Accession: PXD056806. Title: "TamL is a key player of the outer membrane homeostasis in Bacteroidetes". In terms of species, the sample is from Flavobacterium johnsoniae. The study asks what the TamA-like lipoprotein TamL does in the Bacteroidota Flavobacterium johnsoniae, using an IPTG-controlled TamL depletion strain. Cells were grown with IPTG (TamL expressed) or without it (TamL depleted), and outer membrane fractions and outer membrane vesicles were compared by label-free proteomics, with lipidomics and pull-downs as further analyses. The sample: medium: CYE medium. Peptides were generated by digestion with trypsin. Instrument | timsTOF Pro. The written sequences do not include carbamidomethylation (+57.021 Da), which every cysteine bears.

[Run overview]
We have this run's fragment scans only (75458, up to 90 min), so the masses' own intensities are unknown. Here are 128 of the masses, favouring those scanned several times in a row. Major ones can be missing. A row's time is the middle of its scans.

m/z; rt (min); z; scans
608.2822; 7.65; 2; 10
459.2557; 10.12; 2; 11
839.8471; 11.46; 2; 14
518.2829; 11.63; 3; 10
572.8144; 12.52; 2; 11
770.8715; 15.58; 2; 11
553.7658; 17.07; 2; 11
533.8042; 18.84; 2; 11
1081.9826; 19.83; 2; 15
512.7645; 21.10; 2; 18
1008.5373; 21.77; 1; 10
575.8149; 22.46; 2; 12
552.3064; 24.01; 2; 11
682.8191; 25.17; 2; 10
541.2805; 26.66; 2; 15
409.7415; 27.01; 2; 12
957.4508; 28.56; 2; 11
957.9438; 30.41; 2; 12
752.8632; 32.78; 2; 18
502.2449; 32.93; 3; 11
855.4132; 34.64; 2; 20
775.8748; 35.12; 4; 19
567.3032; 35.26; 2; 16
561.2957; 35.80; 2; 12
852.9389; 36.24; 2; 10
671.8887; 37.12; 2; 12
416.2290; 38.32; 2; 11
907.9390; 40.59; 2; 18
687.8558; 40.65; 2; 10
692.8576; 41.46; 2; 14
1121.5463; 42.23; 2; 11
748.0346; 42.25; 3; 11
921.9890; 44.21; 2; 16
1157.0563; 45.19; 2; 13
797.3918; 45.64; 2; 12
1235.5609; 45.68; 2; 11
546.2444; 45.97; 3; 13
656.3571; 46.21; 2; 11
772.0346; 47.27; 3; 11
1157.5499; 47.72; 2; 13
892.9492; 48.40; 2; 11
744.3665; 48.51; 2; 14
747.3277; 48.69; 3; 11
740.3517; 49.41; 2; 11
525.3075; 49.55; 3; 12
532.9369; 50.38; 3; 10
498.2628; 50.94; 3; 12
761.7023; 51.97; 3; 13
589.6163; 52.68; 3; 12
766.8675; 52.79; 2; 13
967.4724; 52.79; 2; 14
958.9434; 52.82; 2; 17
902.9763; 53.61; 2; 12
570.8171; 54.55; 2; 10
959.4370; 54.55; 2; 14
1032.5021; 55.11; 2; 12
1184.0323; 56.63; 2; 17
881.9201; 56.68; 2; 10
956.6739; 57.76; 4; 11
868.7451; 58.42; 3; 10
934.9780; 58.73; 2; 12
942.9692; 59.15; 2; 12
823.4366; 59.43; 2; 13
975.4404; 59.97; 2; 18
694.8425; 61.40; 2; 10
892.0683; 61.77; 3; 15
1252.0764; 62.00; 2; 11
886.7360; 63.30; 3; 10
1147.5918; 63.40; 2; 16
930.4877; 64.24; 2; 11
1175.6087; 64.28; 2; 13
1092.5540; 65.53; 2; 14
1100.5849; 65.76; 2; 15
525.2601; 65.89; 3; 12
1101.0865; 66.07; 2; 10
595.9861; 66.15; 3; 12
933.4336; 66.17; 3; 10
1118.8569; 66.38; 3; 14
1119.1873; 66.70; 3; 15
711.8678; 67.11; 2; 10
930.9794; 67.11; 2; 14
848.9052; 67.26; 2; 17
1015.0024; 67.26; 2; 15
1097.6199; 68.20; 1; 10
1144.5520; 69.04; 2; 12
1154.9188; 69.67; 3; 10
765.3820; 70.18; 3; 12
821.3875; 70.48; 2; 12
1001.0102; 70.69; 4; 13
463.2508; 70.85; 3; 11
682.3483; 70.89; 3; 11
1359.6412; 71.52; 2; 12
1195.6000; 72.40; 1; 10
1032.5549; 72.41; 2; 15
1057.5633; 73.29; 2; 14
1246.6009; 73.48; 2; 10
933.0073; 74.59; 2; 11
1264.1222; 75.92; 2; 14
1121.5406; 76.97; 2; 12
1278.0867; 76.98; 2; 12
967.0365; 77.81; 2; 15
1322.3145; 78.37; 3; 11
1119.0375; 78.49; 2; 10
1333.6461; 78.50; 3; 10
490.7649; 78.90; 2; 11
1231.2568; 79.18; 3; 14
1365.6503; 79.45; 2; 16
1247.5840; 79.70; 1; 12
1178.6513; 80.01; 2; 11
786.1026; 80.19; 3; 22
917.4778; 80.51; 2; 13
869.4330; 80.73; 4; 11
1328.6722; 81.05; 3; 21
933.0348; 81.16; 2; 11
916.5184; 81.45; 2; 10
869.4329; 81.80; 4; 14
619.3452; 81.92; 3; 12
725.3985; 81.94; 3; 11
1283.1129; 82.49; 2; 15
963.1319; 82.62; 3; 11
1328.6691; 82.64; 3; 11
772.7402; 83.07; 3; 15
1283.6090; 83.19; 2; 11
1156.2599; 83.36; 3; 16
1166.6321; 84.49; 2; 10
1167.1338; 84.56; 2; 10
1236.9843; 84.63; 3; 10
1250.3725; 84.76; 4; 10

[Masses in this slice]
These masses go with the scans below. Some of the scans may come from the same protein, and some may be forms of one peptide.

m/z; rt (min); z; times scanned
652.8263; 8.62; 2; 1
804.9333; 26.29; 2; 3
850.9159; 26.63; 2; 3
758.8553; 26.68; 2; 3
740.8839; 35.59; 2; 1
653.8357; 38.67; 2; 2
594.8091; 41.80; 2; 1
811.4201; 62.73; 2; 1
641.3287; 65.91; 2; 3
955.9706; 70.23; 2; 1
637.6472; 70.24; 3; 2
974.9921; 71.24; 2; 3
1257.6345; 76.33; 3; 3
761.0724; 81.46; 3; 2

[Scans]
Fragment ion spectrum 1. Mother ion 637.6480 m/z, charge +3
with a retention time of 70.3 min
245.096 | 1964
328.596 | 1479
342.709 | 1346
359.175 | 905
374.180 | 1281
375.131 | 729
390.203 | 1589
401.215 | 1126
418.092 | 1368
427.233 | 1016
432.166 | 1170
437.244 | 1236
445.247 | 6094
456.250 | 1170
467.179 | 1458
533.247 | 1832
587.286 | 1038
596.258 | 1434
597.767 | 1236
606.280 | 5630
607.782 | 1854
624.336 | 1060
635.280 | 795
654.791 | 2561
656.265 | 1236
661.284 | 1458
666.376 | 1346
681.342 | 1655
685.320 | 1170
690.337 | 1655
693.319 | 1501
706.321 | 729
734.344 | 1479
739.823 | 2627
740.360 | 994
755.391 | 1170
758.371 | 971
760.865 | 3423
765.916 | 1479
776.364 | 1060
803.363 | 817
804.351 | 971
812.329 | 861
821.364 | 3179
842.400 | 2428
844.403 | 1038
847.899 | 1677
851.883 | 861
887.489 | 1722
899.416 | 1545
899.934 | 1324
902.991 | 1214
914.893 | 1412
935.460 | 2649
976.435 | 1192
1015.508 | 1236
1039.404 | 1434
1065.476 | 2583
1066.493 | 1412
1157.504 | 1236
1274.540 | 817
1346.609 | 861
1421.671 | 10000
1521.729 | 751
Annotation:
m/z 606.280: y4
m/z 821.364: y6 +TN
m/z 1065.476: y8 +MI
m/z 533.247: y8^2
m/z 597.767: y9^2 +E
m/z 654.791: y10^2 +N
m/z 1421.671: y11 +I
m/z 760.865: y12^2 +V
m/z 842.400: y13^2 +Y
m/z 899.416: y14^2 +N
m/z 803.363: y6-H2O
m/z 804.351: y6-NH3
m/z 375.131: int. NEM
m/z 432.166: int. HMY
Call: INYVINEMITNHMYR
Confidence: near certain, 99%

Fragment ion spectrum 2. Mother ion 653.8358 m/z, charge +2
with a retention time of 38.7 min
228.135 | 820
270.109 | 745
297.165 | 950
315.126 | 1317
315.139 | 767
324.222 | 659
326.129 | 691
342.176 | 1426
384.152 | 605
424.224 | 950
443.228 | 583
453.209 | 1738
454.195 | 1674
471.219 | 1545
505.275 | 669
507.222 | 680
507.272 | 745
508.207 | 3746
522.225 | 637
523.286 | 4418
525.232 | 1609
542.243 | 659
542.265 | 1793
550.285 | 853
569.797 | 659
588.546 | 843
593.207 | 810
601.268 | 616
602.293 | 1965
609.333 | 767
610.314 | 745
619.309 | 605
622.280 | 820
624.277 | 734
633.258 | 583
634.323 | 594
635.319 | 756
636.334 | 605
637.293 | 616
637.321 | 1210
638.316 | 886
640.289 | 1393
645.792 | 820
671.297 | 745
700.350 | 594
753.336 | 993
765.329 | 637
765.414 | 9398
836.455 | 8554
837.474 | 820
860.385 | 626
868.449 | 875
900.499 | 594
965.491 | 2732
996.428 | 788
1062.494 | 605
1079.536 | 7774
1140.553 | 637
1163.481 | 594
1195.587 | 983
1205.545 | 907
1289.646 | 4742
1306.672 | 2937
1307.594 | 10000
Annotation:
m/z 424.224: y3 +NYK
m/z 523.286: y4 +V
m/z 765.414: y6 +LE
m/z 836.455: y7 +A
m/z 965.491: y8 +E
m/z 1079.536: y9 +N
m/z 228.135: b2 +LN
m/z 342.176: b3 +N
m/z 471.219: b4 +E
m/z 542.265: b5 +A
m/z 505.275: y4-H2O
m/z 634.323: y5-H2O
m/z 1062.494: y9-NH3
m/z 453.209: b4-H2O
m/z 454.195: b4-NH3
m/z 525.232: b5-NH3
m/z 637.321: b6-H2O
m/z 638.316: b6-NH3
m/z 443.228: a4
Call: LNNEALEVNYK
Confidence: near certain, 99%

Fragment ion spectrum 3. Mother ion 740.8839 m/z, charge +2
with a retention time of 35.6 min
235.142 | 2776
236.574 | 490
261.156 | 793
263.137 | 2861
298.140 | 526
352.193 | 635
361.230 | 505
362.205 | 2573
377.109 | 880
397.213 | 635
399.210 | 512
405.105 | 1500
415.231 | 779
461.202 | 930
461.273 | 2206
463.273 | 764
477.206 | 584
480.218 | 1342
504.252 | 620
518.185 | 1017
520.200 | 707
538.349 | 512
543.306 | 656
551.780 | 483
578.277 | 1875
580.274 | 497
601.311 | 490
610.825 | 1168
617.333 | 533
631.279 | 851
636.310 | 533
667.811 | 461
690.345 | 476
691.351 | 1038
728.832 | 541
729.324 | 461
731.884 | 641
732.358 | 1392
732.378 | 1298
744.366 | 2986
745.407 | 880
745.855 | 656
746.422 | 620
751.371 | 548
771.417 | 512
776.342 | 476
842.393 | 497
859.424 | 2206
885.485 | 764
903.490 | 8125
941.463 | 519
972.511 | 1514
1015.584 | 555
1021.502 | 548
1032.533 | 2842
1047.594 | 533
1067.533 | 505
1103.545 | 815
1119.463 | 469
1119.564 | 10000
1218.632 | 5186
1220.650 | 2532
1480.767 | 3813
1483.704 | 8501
Annotation:
m/z 261.156: y2 +NK
m/z 461.273: y4 +TV
m/z 903.490: y9
m/z 1032.533: y10 +E
m/z 1119.564: y11 +S
m/z 1218.632: y12 +V
m/z 691.351: y13^2 +Y
m/z 263.137: b2 +VY
m/z 362.205: b3 +V
m/z 578.277: b5 +SE
m/z 885.485: y9-H2O
m/z 601.311: y12-NH3^2
m/z 1103.545: b11-H2O
m/z 235.142: a2
m/z 731.884: parent-H2O^2
m/z 732.378: parent-NH3^2
m/z 1480.767: parent
Call: VYVSEGTGNITVNK
Confidence: near certain, 99%

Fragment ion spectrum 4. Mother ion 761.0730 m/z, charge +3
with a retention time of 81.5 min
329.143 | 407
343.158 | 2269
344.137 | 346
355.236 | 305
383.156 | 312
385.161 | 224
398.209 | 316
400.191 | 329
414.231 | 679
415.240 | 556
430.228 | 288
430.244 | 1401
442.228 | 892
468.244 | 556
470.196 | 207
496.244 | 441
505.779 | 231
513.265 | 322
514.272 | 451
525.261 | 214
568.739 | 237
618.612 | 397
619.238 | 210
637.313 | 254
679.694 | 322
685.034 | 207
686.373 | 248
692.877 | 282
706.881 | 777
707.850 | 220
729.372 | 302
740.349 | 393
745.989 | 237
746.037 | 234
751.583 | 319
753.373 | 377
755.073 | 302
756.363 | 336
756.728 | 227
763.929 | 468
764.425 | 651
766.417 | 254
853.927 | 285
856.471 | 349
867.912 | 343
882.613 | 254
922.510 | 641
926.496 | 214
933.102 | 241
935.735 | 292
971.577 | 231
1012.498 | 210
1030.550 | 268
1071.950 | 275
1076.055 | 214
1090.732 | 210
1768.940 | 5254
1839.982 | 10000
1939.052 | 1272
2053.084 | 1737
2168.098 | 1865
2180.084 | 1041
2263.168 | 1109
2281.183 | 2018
Annotation:
m/z 430.244: y3 +PWK
m/z 706.881: y12^2
m/z 856.471: y14^2 +WI
m/z 1768.940: y15 +G
m/z 1839.982: y16 +A
m/z 1939.052: y17 +V
m/z 2053.084: y18 +N
m/z 685.034: y18^3
m/z 2168.098: y19 +D
m/z 343.158: b3 +LDN
m/z 442.228: b4 +V
m/z 513.265: b5 +A
m/z 756.363: b7 +GW
m/z 926.496: b17^2
m/z 1076.055: y19-NH3^2
m/z 496.244: b5-NH3
m/z 755.073: parent-H2O^3
m/z 2281.183: parent
m/z 329.143: int. DNV
m/z 400.191: int. RGEG
Call: LDNVAGWILELDRGEGIPWK
Confidence: very likely, 90%

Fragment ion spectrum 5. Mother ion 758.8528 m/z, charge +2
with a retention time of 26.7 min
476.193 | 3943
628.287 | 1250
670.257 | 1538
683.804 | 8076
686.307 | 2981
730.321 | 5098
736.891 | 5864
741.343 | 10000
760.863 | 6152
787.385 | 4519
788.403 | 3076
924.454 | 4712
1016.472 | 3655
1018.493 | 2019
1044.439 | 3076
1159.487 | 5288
Annotation:
m/z 787.385: y7
m/z 924.454: y8 +H
m/z 730.321: b6
m/z 1159.487: b10
Call: YVDQSHSNIDPNK
Confidence: toss-up, 60%

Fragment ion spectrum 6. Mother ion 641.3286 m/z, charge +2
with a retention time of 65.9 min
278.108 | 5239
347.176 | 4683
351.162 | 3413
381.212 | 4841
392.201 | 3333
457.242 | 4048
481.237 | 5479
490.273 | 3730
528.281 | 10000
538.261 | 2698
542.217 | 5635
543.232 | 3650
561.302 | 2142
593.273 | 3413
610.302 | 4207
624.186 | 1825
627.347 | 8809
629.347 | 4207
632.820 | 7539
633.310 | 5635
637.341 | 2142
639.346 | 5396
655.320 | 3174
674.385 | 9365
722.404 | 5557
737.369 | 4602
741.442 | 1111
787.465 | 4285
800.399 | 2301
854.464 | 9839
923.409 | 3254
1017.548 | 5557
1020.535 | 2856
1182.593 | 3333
Annotation:
m/z 381.212: y3 +YAK
m/z 528.281: y4 +F
m/z 627.347: y5 +V
m/z 854.464: y7 +NI
m/z 1017.548: y8 +Y
m/z 542.217: b4
m/z 655.320: b5 +I
m/z 632.820: parent-NH3^2
Call: TYYNIVFYAK
Confidence: near certain, 99%

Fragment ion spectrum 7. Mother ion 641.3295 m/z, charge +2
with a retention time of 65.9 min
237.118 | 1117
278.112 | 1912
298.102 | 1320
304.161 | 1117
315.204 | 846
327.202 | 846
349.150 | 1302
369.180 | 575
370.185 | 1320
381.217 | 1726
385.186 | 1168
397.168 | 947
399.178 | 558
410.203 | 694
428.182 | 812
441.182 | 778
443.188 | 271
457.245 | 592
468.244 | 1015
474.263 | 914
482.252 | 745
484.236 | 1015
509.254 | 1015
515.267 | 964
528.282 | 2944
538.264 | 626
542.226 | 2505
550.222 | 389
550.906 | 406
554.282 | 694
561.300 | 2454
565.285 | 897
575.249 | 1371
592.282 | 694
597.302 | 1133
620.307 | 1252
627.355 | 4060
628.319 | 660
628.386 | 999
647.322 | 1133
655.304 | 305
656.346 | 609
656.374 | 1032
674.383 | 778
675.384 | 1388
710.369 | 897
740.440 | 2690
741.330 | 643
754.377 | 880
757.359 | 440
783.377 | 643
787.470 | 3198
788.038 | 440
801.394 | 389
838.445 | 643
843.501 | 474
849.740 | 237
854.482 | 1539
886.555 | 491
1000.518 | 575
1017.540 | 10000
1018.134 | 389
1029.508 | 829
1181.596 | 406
Same precursor as scan 6 and at about the same time. The peaks in common include scan 6's b4, y3, y4, y5, y7 and y8.
Annotation:
m/z 381.217: y3 +YAK
m/z 528.282: y4 +F
m/z 627.355: y5 +V
m/z 740.440: y6 +I
m/z 854.482: y7 +N
m/z 1017.540: y8 +Y
m/z 428.182: b3 +TYY
m/z 542.226: b4 +N
m/z 655.304: b5 +I
m/z 754.377: b6 +V
m/z 1000.518: y8-NH3
m/z 327.202: int. NIV
Call: TYYNIVFYAK
Confidence: near certain, 99%

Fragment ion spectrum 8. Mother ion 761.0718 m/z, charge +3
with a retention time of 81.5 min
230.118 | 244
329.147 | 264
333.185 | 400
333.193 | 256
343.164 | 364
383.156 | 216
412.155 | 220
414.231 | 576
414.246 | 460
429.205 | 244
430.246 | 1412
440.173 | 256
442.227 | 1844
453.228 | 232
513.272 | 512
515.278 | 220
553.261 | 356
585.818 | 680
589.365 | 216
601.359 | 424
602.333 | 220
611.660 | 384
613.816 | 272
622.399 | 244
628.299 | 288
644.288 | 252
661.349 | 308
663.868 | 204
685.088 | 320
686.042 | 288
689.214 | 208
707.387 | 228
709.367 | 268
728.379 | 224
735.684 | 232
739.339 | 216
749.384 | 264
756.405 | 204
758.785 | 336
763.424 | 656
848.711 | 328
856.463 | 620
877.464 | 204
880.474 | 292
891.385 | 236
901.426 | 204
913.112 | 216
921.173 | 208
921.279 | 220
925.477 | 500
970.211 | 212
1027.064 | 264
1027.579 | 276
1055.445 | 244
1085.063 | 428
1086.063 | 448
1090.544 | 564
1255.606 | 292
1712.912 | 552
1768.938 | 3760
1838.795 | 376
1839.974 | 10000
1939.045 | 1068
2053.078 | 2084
Same precursor as scan 4 and at about the same time. The peaks in common include that scan's b4, b5, y3, y14^2, y15, y16, y17 and y18.
Annotation:
m/z 333.193: y2 +WK
m/z 430.246: y3 +P
m/z 585.818: y10^2
m/z 763.424: y13^2 +ILE
m/z 856.463: y14^2 +W
m/z 1768.938: y15 +G
m/z 1839.974: y16 +A
m/z 1939.045: y17 +V
m/z 2053.078: y18 +N
m/z 343.164: b3 +LDN
m/z 442.227: b4 +V
m/z 513.272: b5 +A
m/z 553.261: b6-NH3
m/z 739.339: b7-NH3
m/z 329.147: int. DNV
Call: LDNVAGWILELDRGEGIPWK
Confidence: very likely, 90%

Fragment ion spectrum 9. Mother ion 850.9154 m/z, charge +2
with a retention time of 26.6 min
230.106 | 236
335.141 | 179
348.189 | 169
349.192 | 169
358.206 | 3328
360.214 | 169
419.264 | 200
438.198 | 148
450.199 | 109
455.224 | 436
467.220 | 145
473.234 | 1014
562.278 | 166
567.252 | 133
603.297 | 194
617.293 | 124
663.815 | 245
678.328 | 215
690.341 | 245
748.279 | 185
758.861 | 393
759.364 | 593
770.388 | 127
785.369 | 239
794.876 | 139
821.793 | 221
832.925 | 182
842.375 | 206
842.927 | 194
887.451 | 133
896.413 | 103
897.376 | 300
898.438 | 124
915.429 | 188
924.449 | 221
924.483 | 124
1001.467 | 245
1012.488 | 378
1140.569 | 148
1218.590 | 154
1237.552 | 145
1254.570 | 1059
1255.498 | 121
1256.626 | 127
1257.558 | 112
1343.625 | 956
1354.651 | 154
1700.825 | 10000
Annotation:
m/z 358.206: y3 +PNK
m/z 473.234: y4 +D
m/z 924.449: y8
m/z 1254.570: y11 +DQS
m/z 758.861: y13^2 +YV
m/z 348.189: b3 +IAY
m/z 562.278: b5 +VD
m/z 690.341: b6 +Q
m/z 1001.467: b9 +SHS
m/z 1343.625: b12 +NID
m/z 455.224: y4-H2O
m/z 1237.552: y11-NH3
m/z 785.369: y14-H2O^2
m/z 759.364: b7-H2O
m/z 896.413: b8-H2O
m/z 1700.825: parent
Call: IAYVDQSHSNIDPNK
Confidence: near certain, 99%

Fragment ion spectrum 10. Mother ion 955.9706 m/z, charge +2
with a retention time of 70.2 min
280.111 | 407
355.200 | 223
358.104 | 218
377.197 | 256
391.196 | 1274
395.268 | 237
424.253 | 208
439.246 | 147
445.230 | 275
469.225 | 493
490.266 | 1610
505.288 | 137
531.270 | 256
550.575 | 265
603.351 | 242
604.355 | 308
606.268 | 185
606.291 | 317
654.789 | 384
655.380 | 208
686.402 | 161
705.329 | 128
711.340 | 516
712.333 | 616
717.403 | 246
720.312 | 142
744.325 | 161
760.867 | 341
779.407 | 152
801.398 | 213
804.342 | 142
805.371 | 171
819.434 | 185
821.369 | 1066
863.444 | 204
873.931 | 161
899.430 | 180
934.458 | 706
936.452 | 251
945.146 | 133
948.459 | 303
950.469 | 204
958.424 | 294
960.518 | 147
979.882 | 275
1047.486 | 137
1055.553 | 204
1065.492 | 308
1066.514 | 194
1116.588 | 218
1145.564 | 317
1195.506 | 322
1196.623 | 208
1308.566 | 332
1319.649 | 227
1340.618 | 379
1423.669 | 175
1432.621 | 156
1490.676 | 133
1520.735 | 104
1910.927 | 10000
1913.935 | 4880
The same neutral mass as scan 1, at another charge and at about the same time. Recurring here: scan 1's y4, y6, y8, y10^2, y12^2 and y14^2.
Annotation:
m/z 469.225: y3 +MYR
m/z 606.291: y4 +H
m/z 720.312: y5 +N
m/z 821.369: y6 +T
m/z 934.458: y7 +I
m/z 1065.492: y8 +M
m/z 1308.566: y10 +NE
m/z 654.789: y10^2
m/z 711.340: y11^2 +I
m/z 1520.735: y12 +V
m/z 760.867: y12^2
m/z 899.430: y14^2 +NY
m/z 391.196: b3 +INY
m/z 490.266: b4 +V
m/z 603.351: b5 +I
m/z 717.403: b6 +N
m/z 804.342: y6-NH3
m/z 1047.486: y8-H2O
m/z 1910.927: parent
Call: INYVINEMITNHMYR
Confidence: near certain, 99%

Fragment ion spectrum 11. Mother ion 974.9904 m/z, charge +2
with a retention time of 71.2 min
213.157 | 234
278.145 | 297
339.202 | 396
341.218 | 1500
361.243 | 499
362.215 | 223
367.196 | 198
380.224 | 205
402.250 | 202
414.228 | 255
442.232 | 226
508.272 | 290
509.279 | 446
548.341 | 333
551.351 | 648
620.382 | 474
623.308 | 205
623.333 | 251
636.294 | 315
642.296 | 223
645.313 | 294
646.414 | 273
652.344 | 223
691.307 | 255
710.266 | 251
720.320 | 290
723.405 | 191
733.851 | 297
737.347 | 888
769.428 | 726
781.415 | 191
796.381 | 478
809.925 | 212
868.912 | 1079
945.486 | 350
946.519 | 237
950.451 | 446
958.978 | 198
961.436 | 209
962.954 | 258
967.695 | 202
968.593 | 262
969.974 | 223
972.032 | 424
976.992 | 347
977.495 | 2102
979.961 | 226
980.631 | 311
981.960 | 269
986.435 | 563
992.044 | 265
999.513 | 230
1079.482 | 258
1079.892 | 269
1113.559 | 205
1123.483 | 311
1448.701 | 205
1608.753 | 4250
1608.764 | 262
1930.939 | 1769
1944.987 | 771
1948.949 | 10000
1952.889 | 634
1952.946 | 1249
Annotation:
m/z 508.272: y4
m/z 623.308: y5 +N(+0.98)
m/z 737.347: y6 +N
m/z 950.451: y8 +NV
m/z 1079.482: y9 +E
m/z 1608.753: y14
m/z 868.912: y15^2 +Q
m/z 213.157: b2 +VL
m/z 341.218: b3 +Q
m/z 551.351: b5 +PL
m/z 769.428: b7 +SM
m/z 999.513: b9 +TE
m/z 1113.559: b10 +N
m/z 720.320: y6-NH3
m/z 691.307: y12-NH3^2
m/z 796.381: y14-NH3^2
m/z 620.382: b6-H2O
m/z 339.202: int. LQP
Call: VLQPLSMTENVNN(+0.98)FDVK
Confidence: very likely, 90%
Could also be: VLQPLSMTENVN(+0.98)NFDVK (long shot, 5%)

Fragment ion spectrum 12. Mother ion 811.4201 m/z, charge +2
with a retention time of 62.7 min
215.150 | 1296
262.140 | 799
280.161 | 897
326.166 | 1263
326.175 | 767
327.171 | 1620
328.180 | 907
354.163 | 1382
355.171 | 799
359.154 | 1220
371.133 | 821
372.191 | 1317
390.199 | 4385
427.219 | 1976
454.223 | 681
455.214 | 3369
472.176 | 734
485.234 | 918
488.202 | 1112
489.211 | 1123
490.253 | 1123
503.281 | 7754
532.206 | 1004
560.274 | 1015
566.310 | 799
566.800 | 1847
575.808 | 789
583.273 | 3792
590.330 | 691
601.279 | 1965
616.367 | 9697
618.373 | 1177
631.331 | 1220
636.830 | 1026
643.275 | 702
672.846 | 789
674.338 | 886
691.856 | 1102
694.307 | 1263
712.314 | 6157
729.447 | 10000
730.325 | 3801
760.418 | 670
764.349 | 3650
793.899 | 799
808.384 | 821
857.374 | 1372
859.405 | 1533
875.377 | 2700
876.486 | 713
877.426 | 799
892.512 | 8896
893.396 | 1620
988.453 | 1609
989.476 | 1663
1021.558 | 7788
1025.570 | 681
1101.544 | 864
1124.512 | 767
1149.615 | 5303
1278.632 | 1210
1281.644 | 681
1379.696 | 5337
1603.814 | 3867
Annotation:
m/z 262.140: y2 +DK
m/z 390.199: y3 +Q
m/z 503.281: y4 +L
m/z 616.367: y5 +L
m/z 729.447: y6 +L
m/z 892.512: y7 +Y
m/z 1021.558: y8 +E
m/z 1149.615: y9 +Q
m/z 1379.696: y11 +TE
m/z 601.279: b5
m/z 730.325: b6 +E
m/z 893.396: b7 +Y
m/z 372.191: y3-H2O
m/z 566.310: y9-H2O^2
m/z 566.800: y9-NH3^2
m/z 326.175: b3-H2O
m/z 455.214: b4-H2O
m/z 583.273: b5-H2O
m/z 712.314: b6-H2O
m/z 875.377: b7-H2O
m/z 988.453: b8-H2O
m/z 1101.544: b9-H2O
m/z 359.154: int. TEQ
m/z 488.202: int. TEQE
Call: ELTEQEYLLLQDK
Confidence: near certain, 99%

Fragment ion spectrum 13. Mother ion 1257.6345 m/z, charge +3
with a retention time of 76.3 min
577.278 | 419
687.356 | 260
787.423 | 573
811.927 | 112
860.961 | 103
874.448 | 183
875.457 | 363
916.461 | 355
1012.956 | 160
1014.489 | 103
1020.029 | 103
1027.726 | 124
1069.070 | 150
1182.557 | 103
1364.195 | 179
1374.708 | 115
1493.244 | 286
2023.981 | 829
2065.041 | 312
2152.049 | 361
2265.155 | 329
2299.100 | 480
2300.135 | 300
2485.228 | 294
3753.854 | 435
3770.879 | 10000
Annotation:
m/z 577.278: y5
m/z 787.423: y7 +PI
m/z 916.461: y8 +E
m/z 2023.981: y18
m/z 2152.049: y19 +Q
m/z 2299.100: y20 +F
m/z 687.356: b13^2
m/z 874.448: b16^2 +VFQ
m/z 2065.041: b19 +PGY
m/z 2265.155: b21 +TV
m/z 2485.228: b23 +GY
m/z 1364.195: b25^2 +LE
m/z 3770.879: parent
Call: IIAGVDKNYQGDVVFQPGYTVGYLEQEPILDDSK
Confidence: very likely, 90%

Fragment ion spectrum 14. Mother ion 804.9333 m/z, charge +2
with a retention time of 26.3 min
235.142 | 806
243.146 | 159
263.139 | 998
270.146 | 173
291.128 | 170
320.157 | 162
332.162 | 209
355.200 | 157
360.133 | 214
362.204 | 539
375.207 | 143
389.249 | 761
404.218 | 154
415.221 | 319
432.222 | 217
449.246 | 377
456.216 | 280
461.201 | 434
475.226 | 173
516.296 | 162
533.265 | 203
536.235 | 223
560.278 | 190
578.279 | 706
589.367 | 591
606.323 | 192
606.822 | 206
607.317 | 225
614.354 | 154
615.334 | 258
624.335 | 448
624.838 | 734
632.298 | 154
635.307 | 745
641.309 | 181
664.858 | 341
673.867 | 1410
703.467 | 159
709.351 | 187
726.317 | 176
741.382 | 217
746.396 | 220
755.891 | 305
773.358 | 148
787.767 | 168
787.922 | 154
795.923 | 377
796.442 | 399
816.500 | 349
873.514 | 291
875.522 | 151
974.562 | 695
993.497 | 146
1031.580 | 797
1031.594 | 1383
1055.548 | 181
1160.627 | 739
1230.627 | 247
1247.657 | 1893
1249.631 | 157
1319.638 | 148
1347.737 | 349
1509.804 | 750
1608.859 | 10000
Relative to scan 3, the neutral mass is about 128.10 Da heavier. The peaks in common include scan 3's b2, b3 and b5. Shifted by that mass: that scan's y2 to 389.249 (y3 here), y4 to 589.367 (y5 here), y9 to 1031.580 (y10 here), y10 to 1160.627 (y11 here), y11 to 1247.657 (y12 here).
Annotation:
m/z 389.249: y3 +NKK
m/z 589.367: y5 +TV
m/z 816.500: y7 +NI
m/z 873.514: y8 +G
m/z 974.562: y9 +T
m/z 1031.580: y10 +G
m/z 516.296: y10^2
m/z 1160.627: y11 +E
m/z 1247.657: y12 +S
m/z 624.335: y12^2
m/z 673.867: y13^2 +V
m/z 1509.804: y14 +Y
m/z 263.139: b2 +VY
m/z 362.204: b3 +V
m/z 449.246: b4 +S
m/z 578.279: b5 +E
m/z 635.307: b6 +G
m/z 1230.627: y12-NH3
m/z 615.334: y12-H2O^2
m/z 664.858: y13-H2O^2
m/z 746.396: y14-H2O^2
m/z 560.278: b5-H2O
m/z 235.142: a2
m/z 795.923: parent-H2O^2
m/z 1608.859: parent
m/z 243.146: int. NK
Call: VYVSEGTGNITVNKK
Confidence: near certain, 99%

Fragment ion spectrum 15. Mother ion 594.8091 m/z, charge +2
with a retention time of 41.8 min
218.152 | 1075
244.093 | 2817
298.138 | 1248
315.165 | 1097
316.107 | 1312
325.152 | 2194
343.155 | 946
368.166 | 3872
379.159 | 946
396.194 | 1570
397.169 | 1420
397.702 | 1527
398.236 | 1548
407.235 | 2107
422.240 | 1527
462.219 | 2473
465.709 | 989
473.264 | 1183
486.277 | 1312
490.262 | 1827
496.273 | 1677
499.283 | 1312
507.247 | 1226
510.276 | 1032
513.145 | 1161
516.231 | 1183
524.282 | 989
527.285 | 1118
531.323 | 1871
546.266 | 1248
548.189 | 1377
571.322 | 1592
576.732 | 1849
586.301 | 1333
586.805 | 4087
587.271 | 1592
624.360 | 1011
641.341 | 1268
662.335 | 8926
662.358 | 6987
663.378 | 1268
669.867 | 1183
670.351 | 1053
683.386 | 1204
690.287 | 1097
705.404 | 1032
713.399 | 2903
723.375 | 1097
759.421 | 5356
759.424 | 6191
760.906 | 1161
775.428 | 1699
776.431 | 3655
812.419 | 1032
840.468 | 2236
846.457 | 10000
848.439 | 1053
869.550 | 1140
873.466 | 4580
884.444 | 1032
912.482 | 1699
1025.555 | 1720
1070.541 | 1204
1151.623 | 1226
Annotation:
m/z 218.152: y2 +AK
m/z 462.219: y4 +DE
m/z 662.335: y6 +SI
m/z 775.428: y7 +L
m/z 846.457: y8 +A
m/z 473.264: y9^2 +V
m/z 244.093: b2 +EN
m/z 343.155: b3 +V
m/z 527.285: b5 +AL
m/z 325.152: b3-H2O
m/z 396.194: b4-H2O
m/z 397.169: b4-NH3
m/z 315.165: a3
m/z 586.301: parent-NH3^2
Call: ENVALSIDEAK
Confidence: near certain, 99%

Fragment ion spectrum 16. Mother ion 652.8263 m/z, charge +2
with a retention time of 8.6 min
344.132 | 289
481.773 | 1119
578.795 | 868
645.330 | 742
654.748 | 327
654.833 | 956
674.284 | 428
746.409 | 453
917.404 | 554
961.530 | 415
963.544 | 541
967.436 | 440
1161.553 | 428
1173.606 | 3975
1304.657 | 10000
Annotation:
m/z 746.409: y6
m/z 961.530: y8 +SK
m/z 1173.606: y10 +PD
m/z 344.132: b3 +MPD
m/z 674.284: b6 +SKD
m/z 917.404: b8 +KD
m/z 578.795: y10-NH3^2
m/z 1304.657: parent
Call: MPDSKDKDQLK
Confidence: near certain, 99%

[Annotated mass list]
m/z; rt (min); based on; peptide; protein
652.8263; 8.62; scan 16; MPDSKDKDQLK; Helix-turn-helix domain-containing protein (A0A1M5H1C5)
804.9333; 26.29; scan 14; VYVSEGTGNITVNKK; rpsI
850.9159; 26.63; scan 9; IAYVDQSHSNIDPNK; ettA
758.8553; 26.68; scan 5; YVDQSHSNIDPNK (uncertain); ettA, if the peptide is right
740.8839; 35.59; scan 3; VYVSEGTGNITVNK; rpsI
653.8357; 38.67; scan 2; LNNEALEVNYK; Helix-turn-helix domain-containing protein (A0A1M5H1C5)
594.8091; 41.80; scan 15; ENVALSIDEAK; Helix-turn-helix domain-containing protein (A0A1M5H1C5)
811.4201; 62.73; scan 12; ELTEQEYLLLQDK; Helix-turn-helix domain-containing protein (A0A1M5H1C5)
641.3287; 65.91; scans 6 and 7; TYYNIVFYAK; Helix-turn-helix domain-containing protein (A0A1M5H1C5)
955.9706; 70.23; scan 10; INYVINEMITNHMYR; Helix-turn-helix domain-containing protein (A0A1M5H1C5)
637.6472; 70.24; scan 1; INYVINEMITNHMYR; Helix-turn-helix domain-containing protein (A0A1M5H1C5)
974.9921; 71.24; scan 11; VLQPLSMTENVNN(+0.98)FDVK (site uncertain); rpsI
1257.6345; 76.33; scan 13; IIAGVDKNYQGDVVFQPGYTVGYLEQEPILDDSK; ettA
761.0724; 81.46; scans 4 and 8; LDNVAGWILELDRGEGIPWK; ettA

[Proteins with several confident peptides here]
- Scans 1, 2, 6, 7, 10, 12, 15 and 16: 6 peptides of Helix-turn-helix domain-containing protein (SAMN05444388_101657, A0A1M5H1C5). These scans cover residues 23-35, 97-107, 263-272, 359-369, 464-474 and 533-547 of its 585 residues.
- Scans 3, 11 and 14: 3 peptides of Small ribosomal subunit protein uS9 (rpsI, A0A1M6R974). These scans cover residues 17-31 and 46-62 of its 128 residues.
- Scans 4, 8, 9 and 13: 3 peptides of Energy-dependent translational throttle protein EttA (ettA, A0A1M5SNN9). These scans cover residues 55-88, 231-250 and 397-411 of its 563 residues. Scan 5 may belong here too.